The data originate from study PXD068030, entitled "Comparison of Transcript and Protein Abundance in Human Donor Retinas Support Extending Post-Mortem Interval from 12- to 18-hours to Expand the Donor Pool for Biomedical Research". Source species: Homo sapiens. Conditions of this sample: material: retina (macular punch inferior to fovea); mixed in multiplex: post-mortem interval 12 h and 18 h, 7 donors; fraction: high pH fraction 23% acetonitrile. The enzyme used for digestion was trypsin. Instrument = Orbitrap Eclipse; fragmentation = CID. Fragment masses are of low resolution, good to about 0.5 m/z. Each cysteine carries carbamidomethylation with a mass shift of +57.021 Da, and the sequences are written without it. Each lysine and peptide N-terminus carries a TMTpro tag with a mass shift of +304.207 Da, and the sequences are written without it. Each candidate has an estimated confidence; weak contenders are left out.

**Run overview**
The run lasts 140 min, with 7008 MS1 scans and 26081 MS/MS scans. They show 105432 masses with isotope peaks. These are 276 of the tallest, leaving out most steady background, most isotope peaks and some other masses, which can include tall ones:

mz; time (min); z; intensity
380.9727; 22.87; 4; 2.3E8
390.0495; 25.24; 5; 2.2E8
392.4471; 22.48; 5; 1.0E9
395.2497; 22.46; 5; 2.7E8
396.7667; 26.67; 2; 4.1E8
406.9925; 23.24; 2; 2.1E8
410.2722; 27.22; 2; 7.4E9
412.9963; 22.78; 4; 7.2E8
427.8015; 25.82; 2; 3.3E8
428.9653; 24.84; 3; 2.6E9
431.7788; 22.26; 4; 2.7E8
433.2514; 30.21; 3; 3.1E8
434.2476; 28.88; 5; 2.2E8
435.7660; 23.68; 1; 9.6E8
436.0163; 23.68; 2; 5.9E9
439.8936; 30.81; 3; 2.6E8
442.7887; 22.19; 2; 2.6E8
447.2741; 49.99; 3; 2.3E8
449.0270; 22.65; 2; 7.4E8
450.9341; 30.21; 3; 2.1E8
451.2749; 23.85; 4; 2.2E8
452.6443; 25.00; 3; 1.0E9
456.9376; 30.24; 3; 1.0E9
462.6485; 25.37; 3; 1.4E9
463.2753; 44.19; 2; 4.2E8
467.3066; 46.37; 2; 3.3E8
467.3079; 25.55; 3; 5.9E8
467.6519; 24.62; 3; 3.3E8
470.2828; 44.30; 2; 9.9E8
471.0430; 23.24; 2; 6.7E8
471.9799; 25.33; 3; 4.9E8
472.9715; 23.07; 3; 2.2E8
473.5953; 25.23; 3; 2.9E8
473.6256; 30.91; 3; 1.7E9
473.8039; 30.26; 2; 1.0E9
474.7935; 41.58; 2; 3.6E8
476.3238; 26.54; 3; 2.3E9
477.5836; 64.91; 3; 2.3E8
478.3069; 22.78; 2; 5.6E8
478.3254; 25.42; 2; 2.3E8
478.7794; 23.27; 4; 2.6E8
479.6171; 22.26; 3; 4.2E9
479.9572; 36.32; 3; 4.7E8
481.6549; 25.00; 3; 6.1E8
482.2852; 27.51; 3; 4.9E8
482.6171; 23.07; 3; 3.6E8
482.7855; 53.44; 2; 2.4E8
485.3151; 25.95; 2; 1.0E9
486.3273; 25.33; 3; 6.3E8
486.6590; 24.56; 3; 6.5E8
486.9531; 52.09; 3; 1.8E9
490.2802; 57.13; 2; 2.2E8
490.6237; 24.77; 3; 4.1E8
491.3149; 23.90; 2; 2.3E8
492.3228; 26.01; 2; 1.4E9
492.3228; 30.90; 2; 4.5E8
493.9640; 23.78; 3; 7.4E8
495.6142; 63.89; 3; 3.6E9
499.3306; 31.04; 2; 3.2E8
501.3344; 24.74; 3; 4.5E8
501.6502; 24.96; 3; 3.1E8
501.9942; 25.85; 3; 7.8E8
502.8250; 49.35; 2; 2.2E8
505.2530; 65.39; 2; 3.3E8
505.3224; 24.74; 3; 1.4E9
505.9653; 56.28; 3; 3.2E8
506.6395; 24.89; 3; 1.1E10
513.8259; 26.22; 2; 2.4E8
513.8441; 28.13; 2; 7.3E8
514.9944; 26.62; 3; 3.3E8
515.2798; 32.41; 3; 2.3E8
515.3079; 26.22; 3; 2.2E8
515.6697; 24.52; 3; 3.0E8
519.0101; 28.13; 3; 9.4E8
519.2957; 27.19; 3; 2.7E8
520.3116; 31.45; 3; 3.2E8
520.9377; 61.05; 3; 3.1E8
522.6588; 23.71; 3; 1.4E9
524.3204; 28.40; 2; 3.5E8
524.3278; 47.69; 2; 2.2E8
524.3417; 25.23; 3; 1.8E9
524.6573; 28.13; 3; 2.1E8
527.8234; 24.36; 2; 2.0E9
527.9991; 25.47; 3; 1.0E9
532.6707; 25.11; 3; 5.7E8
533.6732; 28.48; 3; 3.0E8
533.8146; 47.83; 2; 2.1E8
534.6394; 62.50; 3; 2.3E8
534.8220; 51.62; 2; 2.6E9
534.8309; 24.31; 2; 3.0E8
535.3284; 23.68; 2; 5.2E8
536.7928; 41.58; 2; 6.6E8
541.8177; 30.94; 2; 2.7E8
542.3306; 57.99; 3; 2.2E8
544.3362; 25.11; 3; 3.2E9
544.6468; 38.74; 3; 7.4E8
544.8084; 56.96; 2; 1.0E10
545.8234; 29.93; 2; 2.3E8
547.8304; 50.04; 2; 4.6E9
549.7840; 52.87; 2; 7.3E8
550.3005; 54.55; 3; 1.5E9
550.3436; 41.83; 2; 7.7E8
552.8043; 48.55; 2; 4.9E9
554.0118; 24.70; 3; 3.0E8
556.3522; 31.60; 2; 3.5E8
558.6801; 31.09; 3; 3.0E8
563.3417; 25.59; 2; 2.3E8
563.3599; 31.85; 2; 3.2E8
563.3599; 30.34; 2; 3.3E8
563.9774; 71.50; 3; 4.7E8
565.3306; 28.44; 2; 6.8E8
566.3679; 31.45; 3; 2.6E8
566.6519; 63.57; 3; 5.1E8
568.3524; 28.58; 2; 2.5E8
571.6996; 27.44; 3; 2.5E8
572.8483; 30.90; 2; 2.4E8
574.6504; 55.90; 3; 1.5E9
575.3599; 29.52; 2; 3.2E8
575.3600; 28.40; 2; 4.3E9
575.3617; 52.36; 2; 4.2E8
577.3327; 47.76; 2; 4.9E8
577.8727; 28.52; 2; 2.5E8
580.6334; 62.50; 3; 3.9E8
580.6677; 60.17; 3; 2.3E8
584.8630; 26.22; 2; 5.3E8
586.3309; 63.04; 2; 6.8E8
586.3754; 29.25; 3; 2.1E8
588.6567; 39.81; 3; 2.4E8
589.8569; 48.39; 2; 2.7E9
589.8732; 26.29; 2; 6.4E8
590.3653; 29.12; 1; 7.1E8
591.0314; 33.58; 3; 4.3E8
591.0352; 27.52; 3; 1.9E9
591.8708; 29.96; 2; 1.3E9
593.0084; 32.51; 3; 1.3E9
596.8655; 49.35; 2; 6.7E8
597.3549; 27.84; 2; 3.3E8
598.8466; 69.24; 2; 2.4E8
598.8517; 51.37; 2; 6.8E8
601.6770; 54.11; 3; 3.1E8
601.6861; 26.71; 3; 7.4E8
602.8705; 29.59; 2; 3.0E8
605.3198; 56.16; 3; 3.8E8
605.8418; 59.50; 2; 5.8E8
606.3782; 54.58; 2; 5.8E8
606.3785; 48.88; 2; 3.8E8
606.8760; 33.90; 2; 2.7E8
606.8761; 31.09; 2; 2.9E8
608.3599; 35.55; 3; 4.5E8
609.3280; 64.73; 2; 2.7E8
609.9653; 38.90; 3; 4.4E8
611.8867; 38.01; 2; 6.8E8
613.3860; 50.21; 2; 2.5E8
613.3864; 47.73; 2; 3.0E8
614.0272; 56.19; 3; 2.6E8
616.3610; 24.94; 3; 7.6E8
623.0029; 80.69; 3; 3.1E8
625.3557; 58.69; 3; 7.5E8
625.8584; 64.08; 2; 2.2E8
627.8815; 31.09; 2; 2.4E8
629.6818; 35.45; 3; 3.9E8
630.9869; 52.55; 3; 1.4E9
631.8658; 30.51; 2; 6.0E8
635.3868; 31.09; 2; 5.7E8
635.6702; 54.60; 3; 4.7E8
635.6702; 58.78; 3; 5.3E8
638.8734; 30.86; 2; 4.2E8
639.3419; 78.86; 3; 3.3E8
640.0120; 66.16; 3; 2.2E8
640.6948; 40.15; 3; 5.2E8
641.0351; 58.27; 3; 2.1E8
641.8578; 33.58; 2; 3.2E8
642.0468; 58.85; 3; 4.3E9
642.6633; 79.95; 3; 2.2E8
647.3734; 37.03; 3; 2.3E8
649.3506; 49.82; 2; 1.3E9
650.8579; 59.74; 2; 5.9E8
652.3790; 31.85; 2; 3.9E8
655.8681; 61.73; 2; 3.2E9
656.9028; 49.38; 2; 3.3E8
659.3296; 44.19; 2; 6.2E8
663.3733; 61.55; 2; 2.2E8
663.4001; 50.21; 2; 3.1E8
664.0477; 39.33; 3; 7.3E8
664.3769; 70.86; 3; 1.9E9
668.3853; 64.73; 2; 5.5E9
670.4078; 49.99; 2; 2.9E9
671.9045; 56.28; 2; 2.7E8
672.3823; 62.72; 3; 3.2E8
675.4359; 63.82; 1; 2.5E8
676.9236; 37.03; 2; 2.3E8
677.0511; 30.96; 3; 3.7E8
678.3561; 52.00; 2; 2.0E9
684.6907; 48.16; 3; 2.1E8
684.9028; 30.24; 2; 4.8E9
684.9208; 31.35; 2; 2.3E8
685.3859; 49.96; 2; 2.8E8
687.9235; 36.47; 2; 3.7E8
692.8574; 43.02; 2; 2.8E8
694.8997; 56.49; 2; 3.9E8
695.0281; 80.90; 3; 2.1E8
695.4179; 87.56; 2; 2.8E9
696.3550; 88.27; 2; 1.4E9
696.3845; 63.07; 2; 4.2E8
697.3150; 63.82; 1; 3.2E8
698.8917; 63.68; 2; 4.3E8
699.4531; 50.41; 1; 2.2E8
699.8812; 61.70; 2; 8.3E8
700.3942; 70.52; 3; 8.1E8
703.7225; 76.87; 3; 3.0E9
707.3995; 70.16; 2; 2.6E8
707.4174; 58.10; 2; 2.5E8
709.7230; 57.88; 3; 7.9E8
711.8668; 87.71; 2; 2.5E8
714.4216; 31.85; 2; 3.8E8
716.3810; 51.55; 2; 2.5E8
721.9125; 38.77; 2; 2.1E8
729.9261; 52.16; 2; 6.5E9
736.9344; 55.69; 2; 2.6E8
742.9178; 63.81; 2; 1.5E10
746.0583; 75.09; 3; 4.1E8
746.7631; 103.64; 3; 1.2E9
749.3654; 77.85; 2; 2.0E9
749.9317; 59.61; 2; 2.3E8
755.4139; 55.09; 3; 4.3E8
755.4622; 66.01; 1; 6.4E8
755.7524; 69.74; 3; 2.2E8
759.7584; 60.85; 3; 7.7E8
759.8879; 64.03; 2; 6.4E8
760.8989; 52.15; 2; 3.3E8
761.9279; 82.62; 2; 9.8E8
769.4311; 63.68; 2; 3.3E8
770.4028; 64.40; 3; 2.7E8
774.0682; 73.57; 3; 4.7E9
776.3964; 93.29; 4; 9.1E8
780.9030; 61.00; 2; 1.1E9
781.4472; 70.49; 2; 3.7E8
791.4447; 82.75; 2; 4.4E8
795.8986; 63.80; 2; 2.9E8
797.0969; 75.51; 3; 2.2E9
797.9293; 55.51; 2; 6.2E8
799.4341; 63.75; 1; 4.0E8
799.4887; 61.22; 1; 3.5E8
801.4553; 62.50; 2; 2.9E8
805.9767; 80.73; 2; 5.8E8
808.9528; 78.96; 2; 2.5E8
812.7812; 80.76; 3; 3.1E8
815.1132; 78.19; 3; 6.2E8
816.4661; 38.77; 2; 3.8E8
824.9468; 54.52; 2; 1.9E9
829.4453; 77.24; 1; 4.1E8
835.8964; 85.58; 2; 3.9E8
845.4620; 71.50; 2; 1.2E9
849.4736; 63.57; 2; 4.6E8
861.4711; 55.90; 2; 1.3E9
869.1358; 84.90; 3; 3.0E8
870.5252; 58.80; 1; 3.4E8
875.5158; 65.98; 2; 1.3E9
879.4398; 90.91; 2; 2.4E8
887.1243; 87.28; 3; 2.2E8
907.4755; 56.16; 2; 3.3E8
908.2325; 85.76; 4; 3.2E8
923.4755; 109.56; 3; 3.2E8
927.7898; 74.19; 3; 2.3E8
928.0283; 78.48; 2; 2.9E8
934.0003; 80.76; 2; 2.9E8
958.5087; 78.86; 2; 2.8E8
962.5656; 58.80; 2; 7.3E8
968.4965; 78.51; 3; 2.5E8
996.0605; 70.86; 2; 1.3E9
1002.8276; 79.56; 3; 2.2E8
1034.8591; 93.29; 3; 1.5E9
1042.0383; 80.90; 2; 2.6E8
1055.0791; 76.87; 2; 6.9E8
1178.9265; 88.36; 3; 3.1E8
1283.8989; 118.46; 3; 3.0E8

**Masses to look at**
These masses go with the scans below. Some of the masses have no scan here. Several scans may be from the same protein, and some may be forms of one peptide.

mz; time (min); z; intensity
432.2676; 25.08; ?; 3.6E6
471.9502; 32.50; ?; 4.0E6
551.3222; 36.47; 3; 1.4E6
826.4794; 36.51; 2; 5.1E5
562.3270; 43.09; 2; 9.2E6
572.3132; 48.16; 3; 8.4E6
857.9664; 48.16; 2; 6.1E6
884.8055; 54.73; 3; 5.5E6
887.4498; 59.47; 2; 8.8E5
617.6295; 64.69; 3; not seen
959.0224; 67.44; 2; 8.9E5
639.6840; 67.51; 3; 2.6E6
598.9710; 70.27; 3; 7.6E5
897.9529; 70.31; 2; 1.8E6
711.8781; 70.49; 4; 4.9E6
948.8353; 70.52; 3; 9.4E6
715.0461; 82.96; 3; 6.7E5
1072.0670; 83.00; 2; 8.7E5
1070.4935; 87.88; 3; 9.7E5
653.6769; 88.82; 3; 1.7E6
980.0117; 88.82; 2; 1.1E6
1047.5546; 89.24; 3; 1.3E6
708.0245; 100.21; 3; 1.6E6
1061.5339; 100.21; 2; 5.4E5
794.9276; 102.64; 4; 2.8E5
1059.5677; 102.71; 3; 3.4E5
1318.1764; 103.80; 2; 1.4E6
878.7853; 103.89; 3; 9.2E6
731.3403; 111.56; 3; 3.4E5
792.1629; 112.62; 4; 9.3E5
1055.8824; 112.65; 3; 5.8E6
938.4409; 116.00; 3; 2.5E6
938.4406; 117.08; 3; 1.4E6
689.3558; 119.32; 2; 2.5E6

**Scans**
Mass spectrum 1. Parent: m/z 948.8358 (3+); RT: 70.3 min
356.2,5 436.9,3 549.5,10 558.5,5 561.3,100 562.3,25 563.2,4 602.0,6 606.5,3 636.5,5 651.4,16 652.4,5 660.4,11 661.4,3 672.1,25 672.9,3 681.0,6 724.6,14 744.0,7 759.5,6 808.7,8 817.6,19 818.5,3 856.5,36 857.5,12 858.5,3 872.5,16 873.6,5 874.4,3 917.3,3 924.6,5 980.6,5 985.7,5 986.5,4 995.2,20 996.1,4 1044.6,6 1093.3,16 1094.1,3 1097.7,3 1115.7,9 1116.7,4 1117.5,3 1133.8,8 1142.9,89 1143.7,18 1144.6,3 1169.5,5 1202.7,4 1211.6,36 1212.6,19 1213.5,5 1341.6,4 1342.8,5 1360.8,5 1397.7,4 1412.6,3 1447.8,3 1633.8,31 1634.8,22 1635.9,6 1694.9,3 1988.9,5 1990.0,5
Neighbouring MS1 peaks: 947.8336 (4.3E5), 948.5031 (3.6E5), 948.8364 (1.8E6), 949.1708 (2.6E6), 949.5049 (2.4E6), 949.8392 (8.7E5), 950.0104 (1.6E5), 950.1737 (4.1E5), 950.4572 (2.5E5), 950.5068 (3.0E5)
Fragment matches:
m/z 561.3: y5
m/z 660.4: y6
m/z 856.5: y8
m/z 1211.6: y11
m/z 606.5: y11^2
m/z 1397.7: y13
m/z 872.5: b6
m/z 1044.6: b8
m/z 1115.7: b9
m/z 1202.7: b10
m/z 1360.8: b12
m/z 1447.8: b13
m/z 724.6: b13^2
m/z 1633.8: b15
m/z 817.6: b15^2
m/z 1988.9: b18
m/z 995.2: b18^2
m/z 1093.3: b20^2
m/z 1142.9: b21^2
m/z 1097.7: b9-H2O
m/z 1342.8: b12-H2O
m/z 672.1: b12-H2O^2
m/z 744.0: b14-H2O^2
m/z 808.7: b15-H2O^2
m/z 1133.8: b21-H2O^2
m/z 562.3: y5 isotope
m/z 661.4: y6 isotope
m/z 857.5: y8 isotope
m/z 873.6: b6 isotope
m/z 1116.7: b9 isotope
m/z 1212.6: y11 isotope
m/z 1634.8: b15 isotope
m/z 1990.0: b18 isotope
Candidate peptides:
#1 VVNAAIATASSASGEPEEPVVPSTTR (confidence 90%)

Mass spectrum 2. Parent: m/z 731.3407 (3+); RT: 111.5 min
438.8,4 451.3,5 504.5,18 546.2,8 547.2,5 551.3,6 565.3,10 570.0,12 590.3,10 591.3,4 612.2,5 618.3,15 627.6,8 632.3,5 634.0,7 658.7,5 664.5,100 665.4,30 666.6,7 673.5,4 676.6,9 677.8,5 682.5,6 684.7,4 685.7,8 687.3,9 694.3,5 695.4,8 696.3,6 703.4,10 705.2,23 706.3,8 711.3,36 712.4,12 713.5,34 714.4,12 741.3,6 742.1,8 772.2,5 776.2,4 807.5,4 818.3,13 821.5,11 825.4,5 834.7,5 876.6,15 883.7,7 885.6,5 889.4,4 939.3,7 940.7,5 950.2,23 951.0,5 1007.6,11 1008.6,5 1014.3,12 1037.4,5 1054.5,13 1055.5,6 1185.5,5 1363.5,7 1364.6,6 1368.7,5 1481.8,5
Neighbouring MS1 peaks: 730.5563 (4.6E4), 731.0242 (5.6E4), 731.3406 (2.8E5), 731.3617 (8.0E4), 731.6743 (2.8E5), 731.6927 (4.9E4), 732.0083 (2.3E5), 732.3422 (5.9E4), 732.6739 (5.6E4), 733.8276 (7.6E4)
Fragment matches:
m/z 551.3: y4
m/z 711.3: y5
m/z 939.3: y7
m/z 1054.5: y8
m/z 1185.5: y9
m/z 565.3: b2
m/z 664.5: b3
m/z 876.6: b5
m/z 1007.6: b6
m/z 504.5: b6^2
m/z 570.0: b7^2
m/z 627.6: b8^2
m/z 1368.7: b9
m/z 1481.8: b10
m/z 821.5: b11^2
m/z 885.6: b12^2
m/z 950.2: b13^2
m/z 1014.3: b14^2
m/z 694.3: y5-NH3
m/z 1037.4: y8-NH3
m/z 618.3: b8-H2O^2
m/z 665.4: b3 isotope
m/z 712.4: y5 isotope
m/z 1008.6: b6 isotope
m/z 1055.5: y8 isotope
Candidate peptides:
#1 FLVPDMMDDICQEQF (confidence 99%)

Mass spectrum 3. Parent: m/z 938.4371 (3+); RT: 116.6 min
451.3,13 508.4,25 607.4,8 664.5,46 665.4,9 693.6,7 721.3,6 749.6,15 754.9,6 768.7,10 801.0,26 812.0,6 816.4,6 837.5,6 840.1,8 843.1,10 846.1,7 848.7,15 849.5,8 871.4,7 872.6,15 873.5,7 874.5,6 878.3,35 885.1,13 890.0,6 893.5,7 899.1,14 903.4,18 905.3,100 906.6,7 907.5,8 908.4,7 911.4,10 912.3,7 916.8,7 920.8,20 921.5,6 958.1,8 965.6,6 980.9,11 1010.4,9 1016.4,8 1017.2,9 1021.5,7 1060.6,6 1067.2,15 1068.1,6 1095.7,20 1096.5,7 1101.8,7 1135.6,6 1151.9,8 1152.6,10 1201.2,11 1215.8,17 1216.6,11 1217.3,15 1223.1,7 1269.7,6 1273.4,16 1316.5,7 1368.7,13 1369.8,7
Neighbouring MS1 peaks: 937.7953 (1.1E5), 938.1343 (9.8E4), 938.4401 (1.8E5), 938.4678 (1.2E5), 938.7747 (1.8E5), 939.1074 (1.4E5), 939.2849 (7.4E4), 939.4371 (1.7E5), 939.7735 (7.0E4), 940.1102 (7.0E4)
Fragment matches:
m/z 1316.5: y10
m/z 664.5: b3
m/z 1269.7: b8
m/z 749.6: b10^2
m/z 893.5: b12^2
m/z 958.1: b13^2
m/z 1095.7: b15^2
m/z 1273.4: b18^2
m/z 1010.4: y8-H2O
m/z 665.4: b3 isotope
Candidate peptides:
#1 FLVPDM(ox)MDDICQEQFLELSY (confidence 35%)
#2 FLVPDMM(ox)DDICQEQFLELSY (confidence 20%)
Positional isomers that this scan does not fully resolve.

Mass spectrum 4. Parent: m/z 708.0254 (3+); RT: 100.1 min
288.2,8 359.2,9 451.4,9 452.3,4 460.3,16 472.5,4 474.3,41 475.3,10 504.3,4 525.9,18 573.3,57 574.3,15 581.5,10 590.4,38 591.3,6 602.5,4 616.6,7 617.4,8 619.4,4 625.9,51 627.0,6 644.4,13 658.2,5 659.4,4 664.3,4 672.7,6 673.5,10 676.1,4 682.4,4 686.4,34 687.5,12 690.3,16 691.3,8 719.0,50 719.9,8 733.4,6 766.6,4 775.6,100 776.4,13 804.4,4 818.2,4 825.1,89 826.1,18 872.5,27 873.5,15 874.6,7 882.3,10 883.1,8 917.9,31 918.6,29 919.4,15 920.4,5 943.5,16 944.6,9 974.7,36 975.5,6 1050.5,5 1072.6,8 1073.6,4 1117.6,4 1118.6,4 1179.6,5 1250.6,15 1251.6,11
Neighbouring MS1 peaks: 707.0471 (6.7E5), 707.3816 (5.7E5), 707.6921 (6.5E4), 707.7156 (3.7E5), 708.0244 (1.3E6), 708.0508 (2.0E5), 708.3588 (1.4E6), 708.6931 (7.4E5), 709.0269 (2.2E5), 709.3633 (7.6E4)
Fragment matches:
m/z 288.2: y2
m/z 359.2: y3
m/z 474.3: y4
m/z 573.3: y5
m/z 686.4: y6
m/z 872.5: y7
m/z 943.5: y8
m/z 472.5: y8^2
m/z 1072.6: y9
m/z 602.5: y10^2
m/z 504.3: b2
m/z 619.4: b3
m/z 690.3: b4
m/z 804.4: b5
m/z 460.3: b6^2
m/z 1050.5: b7
m/z 525.9: b7^2
m/z 1179.6: b8
m/z 590.4: b8^2
m/z 1250.6: b9
m/z 625.9: b9^2
m/z 719.0: b10^2
m/z 775.6: b11^2
m/z 825.1: b12^2
m/z 882.3: b13^2
m/z 917.9: b14^2
m/z 974.7: b15^2
m/z 581.5: b8-H2O^2
m/z 475.3: y4 isotope
m/z 574.3: y5 isotope
m/z 687.5: y6 isotope
m/z 691.3: b4 isotope
m/z 873.5: y7 isotope
m/z 944.6: y8 isotope
m/z 1073.6: y9 isotope
m/z 1251.6: b9 isotope
Candidate peptides:
#1 QADANDMEAWLVDALR (confidence 99%)

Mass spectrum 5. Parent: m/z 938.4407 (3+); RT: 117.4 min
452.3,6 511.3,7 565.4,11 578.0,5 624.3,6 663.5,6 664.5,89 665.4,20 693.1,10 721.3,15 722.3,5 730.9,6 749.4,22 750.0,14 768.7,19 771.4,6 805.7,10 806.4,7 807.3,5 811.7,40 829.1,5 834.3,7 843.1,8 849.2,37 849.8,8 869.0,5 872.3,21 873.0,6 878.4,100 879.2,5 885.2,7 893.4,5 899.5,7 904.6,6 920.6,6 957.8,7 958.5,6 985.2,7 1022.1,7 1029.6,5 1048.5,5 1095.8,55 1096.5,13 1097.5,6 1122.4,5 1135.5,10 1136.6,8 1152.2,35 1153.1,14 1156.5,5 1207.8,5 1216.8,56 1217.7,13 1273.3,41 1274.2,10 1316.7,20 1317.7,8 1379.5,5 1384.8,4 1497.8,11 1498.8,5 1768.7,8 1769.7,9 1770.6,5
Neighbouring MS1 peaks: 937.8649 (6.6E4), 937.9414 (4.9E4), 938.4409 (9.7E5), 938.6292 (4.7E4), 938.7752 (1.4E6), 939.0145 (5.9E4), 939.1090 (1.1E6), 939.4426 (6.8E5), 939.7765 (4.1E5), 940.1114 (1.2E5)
Against scan 2, the neutral mass is about 621.30 Da heavier. Shared peaks include that scan's b2 and b3. Shifted by that mass: scan 2's b5 to 1497.8 (b10 here).
Fragment matches:
m/z 511.3: y4
m/z 624.3: y5
m/z 771.4: y6
m/z 899.5: y7
m/z 1156.5: y9
m/z 452.3: b1
m/z 565.4: b2
m/z 664.5: b3
m/z 1384.8: b9
m/z 693.1: b9^2
m/z 1497.8: b10
m/z 749.4: b10^2
m/z 893.4: b12^2
m/z 1022.1: b14^2
m/z 1095.8: b15^2
m/z 1152.2: b16^2
m/z 1216.8: b17^2
m/z 1273.3: b18^2
m/z 1207.8: b17-H2O^2
m/z 1316.7: y10 or b19^2
m/z 665.4: b3 isotope
m/z 1498.8: b10 isotope
Candidate peptides:
#1 FLVPDM(ox)MDDICQEQFLELSY (confidence 50%)
#2 FLVPDMM(ox)DDICQEQFLELSY (confidence 45%)
Positional isomers that this scan does not fully resolve.

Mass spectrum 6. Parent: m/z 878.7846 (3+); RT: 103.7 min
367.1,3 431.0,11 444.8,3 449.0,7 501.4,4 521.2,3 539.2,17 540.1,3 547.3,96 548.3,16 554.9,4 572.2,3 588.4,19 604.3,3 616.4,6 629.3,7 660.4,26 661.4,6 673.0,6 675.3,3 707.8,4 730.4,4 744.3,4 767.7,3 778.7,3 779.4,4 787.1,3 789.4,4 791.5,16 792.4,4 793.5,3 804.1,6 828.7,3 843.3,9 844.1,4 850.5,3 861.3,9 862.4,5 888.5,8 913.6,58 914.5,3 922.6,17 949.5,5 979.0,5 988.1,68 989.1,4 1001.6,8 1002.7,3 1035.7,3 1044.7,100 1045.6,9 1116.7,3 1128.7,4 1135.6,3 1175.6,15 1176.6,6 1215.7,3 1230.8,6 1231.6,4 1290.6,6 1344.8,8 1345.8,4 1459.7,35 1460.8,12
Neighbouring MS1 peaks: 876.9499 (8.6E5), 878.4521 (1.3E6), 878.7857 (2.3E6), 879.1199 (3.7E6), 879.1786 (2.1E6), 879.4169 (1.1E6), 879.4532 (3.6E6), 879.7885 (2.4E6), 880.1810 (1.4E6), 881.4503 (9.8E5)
Fragment matches:
m/z 547.3: y5
m/z 660.4: y6
m/z 791.5: y7
m/z 949.5: y9
m/z 1175.6: y11
m/z 588.4: y11^2
m/z 1290.6: y12
m/z 675.3: b3
m/z 789.4: b4
m/z 888.5: b5
m/z 1001.6: b6
m/z 1116.7: b7
m/z 1344.8: b9
m/z 1459.7: b10
m/z 730.4: b10^2
m/z 843.3: b12^2
m/z 922.6: b14^2
m/z 988.1: b15^2
m/z 1044.7: b16^2
m/z 1128.7: b18^2
m/z 1230.8: b20^2
m/z 913.6: b14-H2O^2
m/z 979.0: b15-H2O^2
m/z 548.3: y5 isotope
m/z 661.4: y6 isotope
m/z 792.4: y7 isotope
m/z 1002.7: b6 isotope
m/z 1176.6: y11 isotope
m/z 1345.8: b9 isotope
m/z 1460.8: b10 isotope
Candidate peptides:
#1 QLENVLDDLDPESAMLPAGFR (confidence 99%)

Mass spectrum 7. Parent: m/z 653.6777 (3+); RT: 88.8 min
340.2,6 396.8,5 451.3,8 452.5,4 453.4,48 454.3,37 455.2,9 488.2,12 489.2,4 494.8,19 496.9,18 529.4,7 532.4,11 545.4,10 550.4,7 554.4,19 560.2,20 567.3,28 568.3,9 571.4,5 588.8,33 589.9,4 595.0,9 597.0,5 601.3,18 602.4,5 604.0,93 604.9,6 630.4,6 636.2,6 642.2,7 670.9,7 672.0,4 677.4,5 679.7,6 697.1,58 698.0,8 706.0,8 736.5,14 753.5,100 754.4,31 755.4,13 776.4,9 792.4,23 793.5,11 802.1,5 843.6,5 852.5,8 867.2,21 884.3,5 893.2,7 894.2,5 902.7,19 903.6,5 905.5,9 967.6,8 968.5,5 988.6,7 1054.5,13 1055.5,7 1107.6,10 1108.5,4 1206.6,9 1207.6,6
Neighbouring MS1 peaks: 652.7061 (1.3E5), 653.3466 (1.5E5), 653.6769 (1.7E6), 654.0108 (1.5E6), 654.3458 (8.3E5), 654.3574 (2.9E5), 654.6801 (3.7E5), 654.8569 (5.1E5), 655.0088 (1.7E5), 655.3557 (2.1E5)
Fragment matches:
m/z 340.2: y3
m/z 454.3: y4
m/z 567.3: y5
m/z 852.5: y7
m/z 967.6: y8
m/z 1054.5: y9
m/z 792.4: b5
m/z 905.5: b6
m/z 453.4: b6^2
m/z 496.9: b7^2
m/z 1107.6: b8
m/z 554.4: b8^2
m/z 1206.6: b9
m/z 604.0: b9^2
m/z 697.1: b10^2
m/z 867.2: b13^2
m/z 902.7: b14^2
m/z 550.4: y5-NH3
m/z 545.4: b8-H2O^2
m/z 595.0: b9-H2O^2
m/z 753.5: y6 or b11^2
m/z 455.2: y4 isotope
m/z 568.3: y5 isotope
m/z 793.5: b5 isotope
m/z 968.5: y8 isotope
m/z 1055.5: y9 isotope
m/z 1108.5: b8 isotope
m/z 1207.6: b9 isotope
Candidate peptides:
#1 EATADISDVWLNLAH (confidence 99%)

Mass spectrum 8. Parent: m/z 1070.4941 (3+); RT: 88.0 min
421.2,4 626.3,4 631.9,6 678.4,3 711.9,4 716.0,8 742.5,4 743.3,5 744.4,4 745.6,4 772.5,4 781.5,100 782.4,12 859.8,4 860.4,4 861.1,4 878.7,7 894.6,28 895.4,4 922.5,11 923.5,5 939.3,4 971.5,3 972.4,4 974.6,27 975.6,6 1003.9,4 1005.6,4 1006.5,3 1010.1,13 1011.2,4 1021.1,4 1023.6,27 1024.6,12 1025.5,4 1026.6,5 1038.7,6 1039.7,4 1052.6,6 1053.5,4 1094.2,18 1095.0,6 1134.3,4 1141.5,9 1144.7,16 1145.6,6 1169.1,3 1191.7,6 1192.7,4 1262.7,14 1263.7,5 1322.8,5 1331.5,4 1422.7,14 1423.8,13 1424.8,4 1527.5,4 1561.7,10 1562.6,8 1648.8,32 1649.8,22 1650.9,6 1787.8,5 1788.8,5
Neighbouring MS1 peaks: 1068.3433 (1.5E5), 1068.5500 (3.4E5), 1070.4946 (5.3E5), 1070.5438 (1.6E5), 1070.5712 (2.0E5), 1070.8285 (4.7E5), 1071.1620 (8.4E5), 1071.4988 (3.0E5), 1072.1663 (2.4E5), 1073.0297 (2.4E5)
Fragment matches:
m/z 743.3: y6
m/z 1141.5: y10
m/z 1561.7: y14
m/z 781.5: y14^2
m/z 1787.8: y16
m/z 894.6: y16^2
m/z 974.6: y17^2
m/z 1010.1: y18^2
m/z 1094.2: y20^2
m/z 1144.7: y21^2
m/z 678.4: b3
m/z 922.5: b5
m/z 1023.6: b6
m/z 1191.7: b8
m/z 1262.7: b9
m/z 1422.7: b10
m/z 1648.8: b12
m/z 772.5: y14-H2O^2
m/z 1005.6: b6-H2O
m/z 923.5: b5 isotope
m/z 1006.5: b6-H2O isotope
m/z 1024.6: b6 isotope
m/z 1192.7: b8 isotope
m/z 1263.7: b9 isotope
m/z 1423.8: b10 isotope
m/z 1562.6: y14 isotope
m/z 1649.8: b12 isotope
m/z 1788.8: y16 isotope
Candidate peptides:
#1 LMELMTPAACPEPPPEAPTEDDHDEL (confidence 90%)

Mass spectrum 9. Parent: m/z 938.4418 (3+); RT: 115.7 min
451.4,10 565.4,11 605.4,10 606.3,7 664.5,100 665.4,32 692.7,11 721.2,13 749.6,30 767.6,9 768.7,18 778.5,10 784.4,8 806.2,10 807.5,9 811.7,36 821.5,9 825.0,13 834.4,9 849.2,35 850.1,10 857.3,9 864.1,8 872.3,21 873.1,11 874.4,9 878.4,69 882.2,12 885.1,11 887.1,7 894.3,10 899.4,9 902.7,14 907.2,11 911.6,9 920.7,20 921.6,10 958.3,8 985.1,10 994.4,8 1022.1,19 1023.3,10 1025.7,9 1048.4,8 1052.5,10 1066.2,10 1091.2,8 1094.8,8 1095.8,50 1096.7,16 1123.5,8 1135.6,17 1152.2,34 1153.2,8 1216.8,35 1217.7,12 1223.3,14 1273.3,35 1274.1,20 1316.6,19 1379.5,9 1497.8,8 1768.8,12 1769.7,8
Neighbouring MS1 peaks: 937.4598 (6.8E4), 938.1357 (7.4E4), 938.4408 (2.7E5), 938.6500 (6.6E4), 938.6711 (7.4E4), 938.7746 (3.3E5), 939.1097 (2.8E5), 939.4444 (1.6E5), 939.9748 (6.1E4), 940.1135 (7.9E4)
Relative to scan 2, this peptide measures about 621.30 Da heavier. The peaks in common include that scan's b2 and b3. Shifted by that mass: scan 2's b5 to 1497.8 (b10 here).
Fragment matches:
m/z 899.4: y7
m/z 565.4: b2
m/z 664.5: b3
m/z 1497.8: b10
m/z 749.6: b10^2
m/z 958.3: b13^2
m/z 1022.1: b14^2
m/z 1095.8: b15^2
m/z 1152.2: b16^2
m/z 1216.8: b17^2
m/z 1273.3: b18^2
m/z 887.1: y14-H2O^2
m/z 1316.6: y10 or b19^2
m/z 665.4: b3 isotope
Candidate peptides:
#1 FLVPDM(ox)MDDICQEQFLELSY (confidence 65%)
#2 FLVPDMM(ox)DDICQEQFLELSY (confidence 20%)
#3 FLVP(ox)DMMDDICQEQFLELSY (confidence 5%)
Positional isomers that this scan does not fully resolve.

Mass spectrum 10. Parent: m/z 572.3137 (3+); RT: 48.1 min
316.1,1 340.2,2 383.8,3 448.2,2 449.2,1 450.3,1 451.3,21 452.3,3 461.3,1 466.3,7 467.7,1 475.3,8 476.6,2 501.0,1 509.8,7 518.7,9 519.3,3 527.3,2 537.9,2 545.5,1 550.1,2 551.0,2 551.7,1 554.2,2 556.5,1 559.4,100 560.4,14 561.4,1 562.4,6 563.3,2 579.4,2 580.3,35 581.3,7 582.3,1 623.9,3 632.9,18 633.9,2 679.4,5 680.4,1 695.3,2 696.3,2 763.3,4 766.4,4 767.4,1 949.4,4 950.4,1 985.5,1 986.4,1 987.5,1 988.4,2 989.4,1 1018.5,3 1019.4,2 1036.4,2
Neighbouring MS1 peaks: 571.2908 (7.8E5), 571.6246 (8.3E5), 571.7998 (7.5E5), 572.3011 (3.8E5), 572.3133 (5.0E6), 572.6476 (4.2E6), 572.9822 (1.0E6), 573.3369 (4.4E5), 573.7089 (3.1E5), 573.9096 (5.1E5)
Fragment matches:
m/z 451.3: y1
m/z 580.3: y2
m/z 679.4: y3
m/z 766.4: y4
m/z 383.8: y4^2
m/z 527.3: y6^2
m/z 763.3: b5
m/z 949.4: b6
m/z 475.3: b6^2
m/z 632.9: b9^2
m/z 562.4: y2-H2O
m/z 466.3: b6-H2O^2
m/z 1018.5: b7-H2O
m/z 509.8: b7-H2O^2
m/z 559.4: b8-H2O^2
m/z 623.9: b9-H2O^2
m/z 452.3: y1 isotope
m/z 563.3: y2-H2O isotope
m/z 581.3: y2 isotope
m/z 680.4: y3 isotope
m/z 767.4: y4 isotope
m/z 950.4: b6 isotope
m/z 1019.4: b7-H2O isotope
Candidate peptides:
#1 NEGGTWSVEK (confidence 99%)

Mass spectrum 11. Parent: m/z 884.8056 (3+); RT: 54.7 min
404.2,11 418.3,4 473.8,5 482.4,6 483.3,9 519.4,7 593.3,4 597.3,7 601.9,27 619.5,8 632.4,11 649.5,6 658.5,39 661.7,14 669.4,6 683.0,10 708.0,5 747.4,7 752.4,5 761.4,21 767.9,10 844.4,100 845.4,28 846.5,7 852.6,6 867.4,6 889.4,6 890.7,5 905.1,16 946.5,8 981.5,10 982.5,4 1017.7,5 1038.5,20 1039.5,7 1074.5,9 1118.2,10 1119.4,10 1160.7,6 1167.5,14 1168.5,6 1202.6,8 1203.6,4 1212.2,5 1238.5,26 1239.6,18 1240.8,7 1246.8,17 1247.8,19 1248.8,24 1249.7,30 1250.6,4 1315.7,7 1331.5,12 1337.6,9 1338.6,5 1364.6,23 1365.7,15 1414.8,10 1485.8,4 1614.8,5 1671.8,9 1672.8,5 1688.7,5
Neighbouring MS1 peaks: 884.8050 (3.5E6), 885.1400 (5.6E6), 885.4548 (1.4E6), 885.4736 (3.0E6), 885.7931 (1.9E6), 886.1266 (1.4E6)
Fragment matches:
m/z 404.2: y4
m/z 747.4: y8
m/z 844.4: y9
m/z 981.5: y10
m/z 1038.5: y11
m/z 1167.5: y12
m/z 1238.5: y13
m/z 1337.6: y14
m/z 669.4: y14^2
m/z 1118.2: y22^2
m/z 418.3: b1
m/z 519.4: b2
m/z 632.4: b3
m/z 761.4: b4
m/z 889.4: b5
m/z 473.8: b6^2
m/z 1074.5: b7
m/z 1202.6: b8
m/z 601.9: b8^2
m/z 1315.7: b9
m/z 658.5: b9^2
m/z 1414.8: b10
m/z 1485.8: b11
m/z 1614.8: b12
m/z 1671.8: b13
m/z 905.1: b14^2
m/z 1017.7: b17^2
m/z 1160.7: b20^2
m/z 845.4: y9 isotope
m/z 982.5: y10 isotope
m/z 1039.5: y11 isotope
m/z 1168.5: y12 isotope
m/z 1203.6: b8 isotope
m/z 1338.6: y14 isotope
m/z 1672.8: b13 isotope
Candidate peptides:
#1 LTLEQGQQLVAEGHPGASQASAR (confidence 99%)

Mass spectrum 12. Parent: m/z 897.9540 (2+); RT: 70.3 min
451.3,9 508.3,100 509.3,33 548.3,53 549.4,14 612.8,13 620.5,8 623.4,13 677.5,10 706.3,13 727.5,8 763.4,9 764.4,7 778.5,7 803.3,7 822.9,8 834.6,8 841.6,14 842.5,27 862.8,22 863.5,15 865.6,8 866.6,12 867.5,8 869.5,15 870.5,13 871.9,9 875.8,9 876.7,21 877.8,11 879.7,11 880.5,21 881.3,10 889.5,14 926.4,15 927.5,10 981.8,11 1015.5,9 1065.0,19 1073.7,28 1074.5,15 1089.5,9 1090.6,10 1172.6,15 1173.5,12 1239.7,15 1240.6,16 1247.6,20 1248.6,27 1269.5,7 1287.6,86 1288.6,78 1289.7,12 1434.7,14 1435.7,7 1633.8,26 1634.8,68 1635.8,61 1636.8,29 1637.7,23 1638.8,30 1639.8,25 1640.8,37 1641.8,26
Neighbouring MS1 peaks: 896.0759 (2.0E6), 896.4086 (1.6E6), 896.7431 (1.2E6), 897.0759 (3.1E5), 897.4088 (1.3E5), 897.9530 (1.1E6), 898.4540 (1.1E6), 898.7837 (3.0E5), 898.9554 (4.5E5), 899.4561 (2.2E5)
Fragment matches:
m/z 508.3: y4
m/z 623.4: y5
m/z 869.5: y7
m/z 1089.5: y9
m/z 1247.6: y11
m/z 548.3: b3
m/z 706.3: b5
m/z 763.4: b6
m/z 926.4: b7
m/z 1073.7: b8
m/z 1172.6: b9
m/z 1287.6: b10
m/z 1434.7: b11
m/z 1015.5: y8-NH3
m/z 1269.5: b10-H2O
m/z 509.3: y4 isotope
m/z 549.4: b3 isotope
m/z 927.5: b7 isotope
m/z 1074.5: b8 isotope
m/z 1288.6: b10 isotope
m/z 1435.7: b11 isotope
Candidate peptides:
#1 GGEGTGYFVDFSVR (confidence 99%)

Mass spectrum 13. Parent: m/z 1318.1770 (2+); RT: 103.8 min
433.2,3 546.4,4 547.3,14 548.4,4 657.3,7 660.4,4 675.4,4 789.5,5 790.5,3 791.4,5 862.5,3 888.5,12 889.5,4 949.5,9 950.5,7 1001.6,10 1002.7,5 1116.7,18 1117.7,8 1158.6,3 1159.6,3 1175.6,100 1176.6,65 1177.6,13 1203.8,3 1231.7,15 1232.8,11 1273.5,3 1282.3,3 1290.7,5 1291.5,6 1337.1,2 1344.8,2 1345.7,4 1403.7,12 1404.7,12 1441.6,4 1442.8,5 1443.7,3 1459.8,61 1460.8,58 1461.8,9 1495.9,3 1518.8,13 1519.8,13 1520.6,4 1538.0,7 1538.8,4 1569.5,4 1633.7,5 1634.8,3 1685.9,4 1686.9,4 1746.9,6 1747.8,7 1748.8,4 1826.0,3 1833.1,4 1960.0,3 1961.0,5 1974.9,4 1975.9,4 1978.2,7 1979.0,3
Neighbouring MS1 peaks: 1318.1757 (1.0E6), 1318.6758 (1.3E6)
Fragment matches:
m/z 547.3: y5
m/z 660.4: y6
m/z 791.4: y7
m/z 862.5: y8
m/z 949.5: y9
m/z 1175.6: y11
m/z 1290.7: y12
m/z 1403.7: y13
m/z 1518.8: y14
m/z 1633.7: y15
m/z 1746.9: y16
m/z 1960.0: y18
m/z 546.4: b2
m/z 675.4: b3
m/z 789.5: b4
m/z 888.5: b5
m/z 1001.6: b6
m/z 1116.7: b7
m/z 1231.7: b8
m/z 1344.8: b9
m/z 1459.8: b10
m/z 1685.9: b12
m/z 1974.9: b15
m/z 1158.6: y11-NH3
m/z 1273.5: y12-NH3
m/z 1442.8: b10-NH3
m/z 1826.0: b14-H2O
m/z 1203.8: a8
m/z 548.4: y5 isotope
m/z 790.5: b4 isotope
m/z 889.5: b5 isotope
m/z 950.5: y9 isotope
m/z 1002.7: b6 isotope
m/z 1117.7: b7 isotope
m/z 1176.6: y11 isotope
m/z 1232.8: b8 isotope
m/z 1404.7: y13 isotope
m/z 1443.7: b10-NH3 isotope
m/z 1460.8: b10 isotope
m/z 1519.8: y14 isotope
m/z 1634.8: y15 isotope
m/z 1686.9: b12 isotope
m/z 1747.8: y16 isotope
m/z 1975.9: b15 isotope
Candidate peptides:
#1 QLENVLDDLDPESAMLPAGFR at M+1 (confidence 99%)

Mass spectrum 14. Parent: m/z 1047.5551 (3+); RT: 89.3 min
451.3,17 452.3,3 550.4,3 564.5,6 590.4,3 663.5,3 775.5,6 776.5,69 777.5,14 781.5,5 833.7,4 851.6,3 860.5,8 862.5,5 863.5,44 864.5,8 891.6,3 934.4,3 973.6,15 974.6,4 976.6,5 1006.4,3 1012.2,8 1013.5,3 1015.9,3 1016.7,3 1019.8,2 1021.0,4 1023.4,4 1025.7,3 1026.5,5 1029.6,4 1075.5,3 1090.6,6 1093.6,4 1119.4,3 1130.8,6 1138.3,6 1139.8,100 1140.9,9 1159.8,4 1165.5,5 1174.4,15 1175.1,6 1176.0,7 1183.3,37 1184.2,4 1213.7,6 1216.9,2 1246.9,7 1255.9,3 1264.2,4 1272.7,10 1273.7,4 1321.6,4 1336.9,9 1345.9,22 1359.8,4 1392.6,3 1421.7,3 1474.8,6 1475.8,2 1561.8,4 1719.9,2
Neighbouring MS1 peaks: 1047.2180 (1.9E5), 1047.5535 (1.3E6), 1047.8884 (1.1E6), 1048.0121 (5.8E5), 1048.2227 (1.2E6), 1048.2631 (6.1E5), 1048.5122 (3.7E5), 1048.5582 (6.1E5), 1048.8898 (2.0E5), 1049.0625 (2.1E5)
Fragment matches:
m/z 451.3: y1
m/z 564.5: y2
m/z 776.5: y4
m/z 863.5: y5
m/z 976.6: y6
m/z 1090.6: y7
m/z 1421.7: y10
m/z 891.6: y14^2
m/z 590.4: b3
m/z 860.5: b6
m/z 973.6: b7
m/z 1159.8: b9
m/z 1272.7: b10
m/z 1359.8: b11
m/z 1719.9: b15
m/z 1139.8: b20^2
m/z 1183.3: b21^2
m/z 1345.9: b24^2
m/z 1174.4: b21-H2O^2
m/z 1336.9: b24-H2O^2
m/z 1016.7: a8
m/z 452.3: y1 isotope
m/z 777.5: y4 isotope
m/z 864.5: y5 isotope
m/z 974.6: b7 isotope
m/z 1273.7: b10 isotope
Candidate peptides:
#1 TLAGNVIADLSDSSADSENLSPDIK (confidence 99%)

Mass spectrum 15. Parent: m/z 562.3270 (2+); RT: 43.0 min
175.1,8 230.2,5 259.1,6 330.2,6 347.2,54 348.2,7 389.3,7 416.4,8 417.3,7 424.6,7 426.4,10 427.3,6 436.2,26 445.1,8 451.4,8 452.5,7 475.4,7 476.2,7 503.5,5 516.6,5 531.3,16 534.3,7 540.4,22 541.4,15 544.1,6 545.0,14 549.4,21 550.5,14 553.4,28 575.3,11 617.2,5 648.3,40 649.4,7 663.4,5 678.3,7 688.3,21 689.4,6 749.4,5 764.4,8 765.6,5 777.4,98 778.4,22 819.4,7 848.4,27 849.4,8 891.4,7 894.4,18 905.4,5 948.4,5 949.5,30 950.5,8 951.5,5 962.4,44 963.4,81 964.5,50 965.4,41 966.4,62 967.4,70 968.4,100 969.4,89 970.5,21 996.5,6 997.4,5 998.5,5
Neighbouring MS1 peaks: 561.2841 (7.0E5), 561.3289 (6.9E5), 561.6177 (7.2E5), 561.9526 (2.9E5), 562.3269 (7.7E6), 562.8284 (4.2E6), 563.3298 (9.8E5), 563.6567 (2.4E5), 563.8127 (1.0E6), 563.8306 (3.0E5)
Fragment matches:
m/z 175.1: y1
m/z 347.2: y3
m/z 476.2: y4
m/z 575.3: y5
m/z 688.3: y6
m/z 436.2: b1
m/z 549.4: b2
m/z 648.3: b3
m/z 777.4: b4
m/z 848.4: b5
m/z 949.5: b6
m/z 259.1: y2-NH3
m/z 330.2: y3-NH3
m/z 531.3: b2-H2O
m/z 749.4: a4
m/z 553.4: precursor-H2O^2
m/z 649.4: b3 isotope
m/z 689.4: y6 isotope
m/z 778.4: b4 isotope
m/z 849.4: b5 isotope
m/z 950.5: b6 isotope
Candidate peptides:
#1 MLVEATR (confidence 99%)

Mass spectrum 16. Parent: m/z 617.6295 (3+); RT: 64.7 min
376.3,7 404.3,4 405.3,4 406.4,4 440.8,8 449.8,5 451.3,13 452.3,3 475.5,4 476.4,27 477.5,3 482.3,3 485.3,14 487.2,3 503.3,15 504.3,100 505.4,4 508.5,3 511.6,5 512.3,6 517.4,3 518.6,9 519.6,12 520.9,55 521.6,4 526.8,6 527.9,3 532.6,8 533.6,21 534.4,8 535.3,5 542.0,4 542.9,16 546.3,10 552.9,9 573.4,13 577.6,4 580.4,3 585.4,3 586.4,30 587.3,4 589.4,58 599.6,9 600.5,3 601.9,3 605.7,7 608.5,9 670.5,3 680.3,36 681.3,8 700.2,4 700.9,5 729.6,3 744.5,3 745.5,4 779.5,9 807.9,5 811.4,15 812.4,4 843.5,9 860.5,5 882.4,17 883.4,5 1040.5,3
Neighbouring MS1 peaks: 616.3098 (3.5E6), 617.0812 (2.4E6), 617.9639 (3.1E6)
Fragment matches:
m/z 680.3: y7
m/z 882.4: y9
m/z 376.3: b1
m/z 485.3: b7^2
m/z 520.9: b8^2
m/z 586.4: b9^2
m/z 779.5: b13^2
m/z 843.5: b15^2
m/z 811.4: b5 or y8
m/z 681.3: y7 isotope
m/z 883.4: y9 isotope
Candidate peptides:
#1 ASYGQSAAMPAFAGAM(ox) (confidence 80%)

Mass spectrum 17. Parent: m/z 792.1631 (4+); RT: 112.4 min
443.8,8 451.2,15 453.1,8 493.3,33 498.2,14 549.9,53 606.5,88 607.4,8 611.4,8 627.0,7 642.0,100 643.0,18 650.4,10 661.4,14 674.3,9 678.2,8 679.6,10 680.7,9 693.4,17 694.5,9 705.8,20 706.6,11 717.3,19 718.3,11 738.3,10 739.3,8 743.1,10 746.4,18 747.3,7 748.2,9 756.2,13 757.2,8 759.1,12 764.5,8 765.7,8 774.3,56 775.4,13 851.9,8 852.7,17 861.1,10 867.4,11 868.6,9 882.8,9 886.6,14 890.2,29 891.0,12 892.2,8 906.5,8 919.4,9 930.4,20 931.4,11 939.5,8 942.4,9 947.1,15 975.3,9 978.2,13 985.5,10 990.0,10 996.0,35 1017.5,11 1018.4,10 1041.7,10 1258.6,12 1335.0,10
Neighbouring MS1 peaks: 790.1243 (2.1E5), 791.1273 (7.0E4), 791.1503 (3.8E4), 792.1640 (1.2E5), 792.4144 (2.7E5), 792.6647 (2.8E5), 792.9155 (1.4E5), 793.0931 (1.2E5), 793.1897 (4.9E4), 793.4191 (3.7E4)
Fragment matches:
m/z 498.2: y4
m/z 611.4: y5
m/z 930.4: y8
m/z 1017.5: y9
m/z 661.4: b3
m/z 886.6: b6
m/z 985.5: b7
m/z 493.3: b7^2
m/z 549.9: b8^2
m/z 606.5: b9^2
m/z 642.0: b10^2
m/z 939.5: b16^2
m/z 975.3: b17^2
m/z 1335.0: b24^2
m/z 931.4: y8 isotope
Candidate peptides:
#1 VQEPGAVLLAQPGEALAEASGDFISTQY (confidence 90%)

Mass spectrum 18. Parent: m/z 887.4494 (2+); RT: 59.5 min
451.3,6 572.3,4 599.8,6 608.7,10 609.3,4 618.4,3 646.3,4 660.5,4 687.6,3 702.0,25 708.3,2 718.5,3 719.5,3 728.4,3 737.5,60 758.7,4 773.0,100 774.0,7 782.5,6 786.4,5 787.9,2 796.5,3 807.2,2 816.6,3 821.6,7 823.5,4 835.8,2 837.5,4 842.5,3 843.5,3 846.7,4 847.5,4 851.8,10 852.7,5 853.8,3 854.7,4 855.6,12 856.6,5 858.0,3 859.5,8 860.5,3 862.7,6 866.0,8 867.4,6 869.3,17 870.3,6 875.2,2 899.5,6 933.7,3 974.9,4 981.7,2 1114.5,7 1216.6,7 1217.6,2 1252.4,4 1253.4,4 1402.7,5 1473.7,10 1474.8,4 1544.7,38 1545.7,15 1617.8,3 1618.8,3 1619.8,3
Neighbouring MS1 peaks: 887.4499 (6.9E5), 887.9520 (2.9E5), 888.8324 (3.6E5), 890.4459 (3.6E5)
Fragment matches:
m/z 786.4: b4
m/z 899.5: b5
m/z 1216.6: b8
m/z 608.7: b8^2
m/z 1402.7: b9
m/z 702.0: b9^2
m/z 1473.7: b10
m/z 737.5: b10^2
m/z 1544.7: b11
m/z 773.0: b11^2
m/z 1217.6: b8 isotope
m/z 1474.8: b10 isotope
m/z 1545.7: b11 isotope
Candidate peptides:
#1 HNVMISTEWAAPN (confidence 99%)

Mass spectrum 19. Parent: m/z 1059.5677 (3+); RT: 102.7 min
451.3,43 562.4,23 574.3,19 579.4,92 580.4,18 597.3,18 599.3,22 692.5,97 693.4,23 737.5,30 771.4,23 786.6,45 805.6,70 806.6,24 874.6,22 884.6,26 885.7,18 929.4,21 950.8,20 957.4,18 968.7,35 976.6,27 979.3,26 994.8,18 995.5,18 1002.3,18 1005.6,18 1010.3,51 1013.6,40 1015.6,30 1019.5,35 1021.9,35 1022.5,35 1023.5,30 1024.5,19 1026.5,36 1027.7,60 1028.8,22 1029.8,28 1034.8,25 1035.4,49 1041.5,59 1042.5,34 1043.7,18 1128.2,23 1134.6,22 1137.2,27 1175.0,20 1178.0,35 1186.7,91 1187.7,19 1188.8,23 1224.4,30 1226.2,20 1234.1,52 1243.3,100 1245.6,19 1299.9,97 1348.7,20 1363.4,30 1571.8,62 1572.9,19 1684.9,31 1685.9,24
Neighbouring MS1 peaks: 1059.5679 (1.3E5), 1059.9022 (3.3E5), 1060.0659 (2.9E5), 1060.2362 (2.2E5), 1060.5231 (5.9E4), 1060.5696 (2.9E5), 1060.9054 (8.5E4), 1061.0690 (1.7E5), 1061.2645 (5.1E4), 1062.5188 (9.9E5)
Fragment matches:
m/z 451.3: y1
m/z 579.4: y2
m/z 692.5: y3
m/z 805.6: y4
m/z 1019.5: y6
m/z 1134.6: y7
m/z 574.3: b3
m/z 737.5: b4
m/z 884.6: b5
m/z 1013.6: b6
m/z 1571.8: b11
m/z 786.6: b11^2
m/z 1684.9: b12
m/z 957.4: b14^2
m/z 1021.9: b15^2
m/z 1137.2: b17^2
m/z 1186.7: b18^2
m/z 1243.3: b19^2
m/z 1299.9: b20^2
m/z 562.4: y2-NH3
m/z 1245.6: y8-H2O
m/z 995.5: b6-H2O
m/z 1128.2: b17-H2O^2
m/z 1234.1: b19-H2O^2
m/z 580.4: y2 isotope
m/z 693.4: y3 isotope
m/z 806.6: y4 isotope
m/z 885.7: b5 isotope
m/z 1572.9: b11 isotope
m/z 1685.9: b12 isotope
Candidate peptides:
#1 VVAYFETTDQILDNEDDVLIQK (confidence 99%)

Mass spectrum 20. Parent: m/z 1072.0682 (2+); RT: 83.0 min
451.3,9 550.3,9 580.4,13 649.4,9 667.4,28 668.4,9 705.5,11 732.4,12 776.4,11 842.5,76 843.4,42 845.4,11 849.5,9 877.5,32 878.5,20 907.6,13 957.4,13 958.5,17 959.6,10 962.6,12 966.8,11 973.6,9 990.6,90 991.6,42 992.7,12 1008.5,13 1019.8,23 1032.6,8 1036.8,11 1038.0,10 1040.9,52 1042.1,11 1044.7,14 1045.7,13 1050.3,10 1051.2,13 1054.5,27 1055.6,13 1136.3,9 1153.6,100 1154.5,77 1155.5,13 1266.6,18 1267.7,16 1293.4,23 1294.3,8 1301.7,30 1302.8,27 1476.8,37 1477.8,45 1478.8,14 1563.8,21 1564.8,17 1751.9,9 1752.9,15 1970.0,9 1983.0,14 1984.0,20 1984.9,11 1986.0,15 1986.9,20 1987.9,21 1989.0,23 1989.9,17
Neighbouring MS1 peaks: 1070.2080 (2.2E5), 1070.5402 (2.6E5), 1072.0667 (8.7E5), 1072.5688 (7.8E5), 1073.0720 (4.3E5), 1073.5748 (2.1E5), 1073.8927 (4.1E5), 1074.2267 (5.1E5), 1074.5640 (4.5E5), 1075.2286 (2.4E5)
Fragment matches:
m/z 550.3: y4
m/z 842.5: y6
m/z 957.4: y7
m/z 1153.6: y9
m/z 1266.6: y10
m/z 1476.8: y12
m/z 1563.8: y13
m/z 1751.9: y15
m/z 580.4: b3
m/z 667.4: b4
m/z 877.5: b6
m/z 990.6: b7
m/z 1301.7: b10
m/z 649.4: b4-H2O
m/z 973.6: b7-NH3
m/z 451.3: a2
m/z 849.5: a6
m/z 962.6: a7
m/z 668.4: b4 isotope
m/z 843.4: y6 isotope
m/z 878.5: b6 isotope
m/z 991.6: b7 isotope
m/z 1154.5: y9 isotope
m/z 1267.7: y10 isotope
m/z 1302.8: b10 isotope
m/z 1564.8: y13 isotope
Candidate peptides:
#1 SSTSPLLPVDYEEFVR (confidence 99%)

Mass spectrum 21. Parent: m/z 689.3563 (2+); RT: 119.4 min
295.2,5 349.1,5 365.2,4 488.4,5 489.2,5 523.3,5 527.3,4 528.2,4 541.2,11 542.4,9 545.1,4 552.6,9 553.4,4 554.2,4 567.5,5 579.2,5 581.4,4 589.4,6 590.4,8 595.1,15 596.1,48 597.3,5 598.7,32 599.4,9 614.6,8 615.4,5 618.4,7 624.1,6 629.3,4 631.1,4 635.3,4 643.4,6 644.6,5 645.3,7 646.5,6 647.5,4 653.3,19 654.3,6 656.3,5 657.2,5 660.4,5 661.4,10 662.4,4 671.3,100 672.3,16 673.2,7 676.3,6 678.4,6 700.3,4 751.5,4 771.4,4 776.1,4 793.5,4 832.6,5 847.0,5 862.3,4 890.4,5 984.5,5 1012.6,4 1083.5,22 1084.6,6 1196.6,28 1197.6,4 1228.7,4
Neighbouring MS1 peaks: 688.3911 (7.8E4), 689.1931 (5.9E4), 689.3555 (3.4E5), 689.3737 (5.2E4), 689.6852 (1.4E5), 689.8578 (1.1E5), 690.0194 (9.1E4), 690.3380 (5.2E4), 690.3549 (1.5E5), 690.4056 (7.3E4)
Fragment matches: no assignments
Candidate peptides: unknown

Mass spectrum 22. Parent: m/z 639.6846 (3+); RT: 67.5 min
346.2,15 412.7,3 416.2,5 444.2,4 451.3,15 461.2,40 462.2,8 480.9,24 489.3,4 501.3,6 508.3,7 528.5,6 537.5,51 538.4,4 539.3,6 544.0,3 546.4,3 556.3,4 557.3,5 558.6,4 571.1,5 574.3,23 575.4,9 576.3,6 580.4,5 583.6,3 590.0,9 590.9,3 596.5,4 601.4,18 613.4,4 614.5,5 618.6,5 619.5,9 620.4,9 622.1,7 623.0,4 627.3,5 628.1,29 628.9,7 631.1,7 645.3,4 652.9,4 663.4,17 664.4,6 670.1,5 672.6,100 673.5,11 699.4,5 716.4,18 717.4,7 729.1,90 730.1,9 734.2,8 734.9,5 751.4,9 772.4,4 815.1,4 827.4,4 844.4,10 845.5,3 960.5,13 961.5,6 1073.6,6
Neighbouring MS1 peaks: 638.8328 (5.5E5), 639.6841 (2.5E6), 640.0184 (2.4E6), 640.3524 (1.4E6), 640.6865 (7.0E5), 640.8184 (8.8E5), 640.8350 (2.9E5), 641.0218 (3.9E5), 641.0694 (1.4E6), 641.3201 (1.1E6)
Fragment matches:
m/z 346.2: y3
m/z 461.2: y4
m/z 574.3: y5
m/z 645.3: y6
m/z 716.4: y7
m/z 844.4: y8
m/z 544.0: y10^2
m/z 489.3: b2
m/z 663.4: b4
m/z 960.5: b7
m/z 480.9: b7^2
m/z 1073.6: b8
m/z 537.5: b8^2
m/z 601.4: b9^2
m/z 672.6: b11^2
m/z 729.1: b12^2
m/z 444.2: y4-NH3
m/z 556.3: y5-H2O
m/z 557.3: y5-NH3
m/z 699.4: y7-NH3
m/z 628.1: y12^2 or b10-H2O^2
m/z 462.2: y4 isotope
m/z 575.4: y5 isotope
m/z 664.4: b4 isotope
m/z 717.4: y7 isotope
m/z 845.5: y8 isotope
m/z 961.5: b7 isotope
Candidate peptides:
#1 ALSSPAELQAAIDGNR (confidence 99%)

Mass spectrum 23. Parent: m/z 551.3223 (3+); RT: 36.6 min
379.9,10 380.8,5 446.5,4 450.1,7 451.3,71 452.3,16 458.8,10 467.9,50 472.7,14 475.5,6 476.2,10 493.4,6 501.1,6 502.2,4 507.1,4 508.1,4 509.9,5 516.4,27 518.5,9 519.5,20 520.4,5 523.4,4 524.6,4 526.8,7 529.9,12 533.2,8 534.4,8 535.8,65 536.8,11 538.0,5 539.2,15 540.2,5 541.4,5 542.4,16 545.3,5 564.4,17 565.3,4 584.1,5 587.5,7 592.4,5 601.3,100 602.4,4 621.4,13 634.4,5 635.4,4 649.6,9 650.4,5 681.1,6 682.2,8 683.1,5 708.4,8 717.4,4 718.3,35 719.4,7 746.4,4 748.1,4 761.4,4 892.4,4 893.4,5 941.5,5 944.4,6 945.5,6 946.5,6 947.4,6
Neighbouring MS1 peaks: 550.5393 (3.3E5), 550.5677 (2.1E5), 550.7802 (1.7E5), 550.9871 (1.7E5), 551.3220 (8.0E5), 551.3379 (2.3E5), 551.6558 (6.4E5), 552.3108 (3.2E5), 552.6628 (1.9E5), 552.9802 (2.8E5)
Fragment matches:
m/z 451.3: y1
m/z 564.4: y2
m/z 621.4: y3
m/z 708.4: y4
m/z 467.9: y6^2
m/z 718.3: b4
m/z 944.4: b6
m/z 472.7: b6^2
m/z 516.4: b7^2
m/z 601.3: b9^2
m/z 458.8: y6-H2O^2
m/z 476.2: b2-NH3
m/z 535.8: b8-H2O^2
m/z 452.3: y1 isotope
m/z 565.3: y2 isotope
m/z 719.4: b4 isotope
Candidate peptides:
#1 TSPQPESGIK (confidence 99%)

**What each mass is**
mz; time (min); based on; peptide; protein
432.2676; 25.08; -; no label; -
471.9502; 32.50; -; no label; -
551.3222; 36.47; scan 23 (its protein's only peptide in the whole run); TSPQPESGIK; RILPL1 (rests on one peptide)
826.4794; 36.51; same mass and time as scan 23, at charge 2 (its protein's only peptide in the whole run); TSPQPESGIK; RILPL1 (rests on one peptide)
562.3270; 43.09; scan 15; MLVEATR; TERF2IP
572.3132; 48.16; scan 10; NEGGTWSVEK; SELENBP1
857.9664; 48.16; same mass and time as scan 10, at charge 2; NEGGTWSVEK; SELENBP1
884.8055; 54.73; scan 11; LTLEQGQQLVAEGHPGASQASAR; SPTBN2
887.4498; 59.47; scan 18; HNVMISTEWAAPN; SELENBP1
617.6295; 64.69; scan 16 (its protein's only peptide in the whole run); ASYGQSAAMPAFAGAM(ox) (uncertain); PCYOX1L, if the peptide is right (rests on one peptide)
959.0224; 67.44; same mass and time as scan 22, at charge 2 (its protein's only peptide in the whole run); ALSSPAELQAAIDGNR; ARID3B (rests on one peptide)
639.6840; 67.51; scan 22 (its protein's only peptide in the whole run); ALSSPAELQAAIDGNR; ARID3B (rests on one peptide)
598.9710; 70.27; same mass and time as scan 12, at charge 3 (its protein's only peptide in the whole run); GGEGTGYFVDFSVR; HRG (rests on one peptide)
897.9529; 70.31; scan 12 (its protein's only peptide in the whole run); GGEGTGYFVDFSVR; HRG (rests on one peptide)
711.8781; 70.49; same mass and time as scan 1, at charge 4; VVNAAIATASSASGEPEEPVVPSTTR; SPTBN2
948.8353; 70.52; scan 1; VVNAAIATASSASGEPEEPVVPSTTR; SPTBN2
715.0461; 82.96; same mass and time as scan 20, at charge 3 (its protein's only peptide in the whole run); SSTSPLLPVDYEEFVR; GYS1 (rests on one peptide)
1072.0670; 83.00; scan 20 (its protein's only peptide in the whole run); SSTSPLLPVDYEEFVR; GYS1 (rests on one peptide)
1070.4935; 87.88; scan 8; LMELMTPAACPEPPPEAPTEDDHDEL; PRKCSH
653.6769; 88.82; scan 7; EATADISDVWLNLAH; CTR9
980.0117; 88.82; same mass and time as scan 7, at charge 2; EATADISDVWLNLAH; CTR9
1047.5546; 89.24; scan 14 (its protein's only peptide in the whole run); TLAGNVIADLSDSSADSENLSPDIK; N4BP1 (rests on one peptide)
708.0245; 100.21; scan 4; QADANDMEAWLVDALR; SPTBN2
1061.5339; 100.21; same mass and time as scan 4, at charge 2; QADANDMEAWLVDALR; SPTBN2
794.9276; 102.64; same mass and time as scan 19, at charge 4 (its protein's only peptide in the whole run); VVAYFETTDQILDNEDDVLIQK; DENND5B (rests on one peptide)
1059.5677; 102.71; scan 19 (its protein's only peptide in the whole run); VVAYFETTDQILDNEDDVLIQK; DENND5B (rests on one peptide)
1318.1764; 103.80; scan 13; QLENVLDDLDPESAMLPAGFR at M+1; TMOD2
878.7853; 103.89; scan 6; QLENVLDDLDPESAMLPAGFR; TMOD2
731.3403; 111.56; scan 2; FLVPDMMDDICQEQF; KHDRBS1
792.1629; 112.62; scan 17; VQEPGAVLLAQPGEALAEASGDFISTQY; TERF2IP
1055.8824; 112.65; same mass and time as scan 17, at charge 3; VQEPGAVLLAQPGEALAEASGDFISTQY; TERF2IP
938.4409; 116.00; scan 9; FLVPDM(ox)MDDICQEQFLELSY (site uncertain); KHDRBS1
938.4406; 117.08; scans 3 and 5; FLVPDM(ox)MDDICQEQFLELSY (site uncertain); KHDRBS1
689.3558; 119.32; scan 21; no label; -

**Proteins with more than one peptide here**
- Scans 1, 4 and 11: 3 peptides of Spectrin beta chain, non-erythrocytic 2 (SPTBN2, O15020). These scans cover residues 699-721, 753-768 and 2322-2347 of its 2390 residues.
- Scans 2, 5 and 9: 2 peptides of KH domain-containing, RNA-binding, signal transduction-associated protein 1 (KHDRBS1, Q07666). These scans cover residues 254-273 of its 443 residues. Scan 3 may belong here too.
- Scans 10 and 18: 2 peptides of Methanethiol oxidase (SELENBP1, Q13228). These scans cover residues 196-208 and 280-289 of its 472 residues.
- Scans 15 and 17: 2 peptides of Telomeric repeat-binding factor 2-interacting protein 1 (TERF2IP, Q9NYB0). These scans cover residues 56-83 and 253-259 of its 399 residues.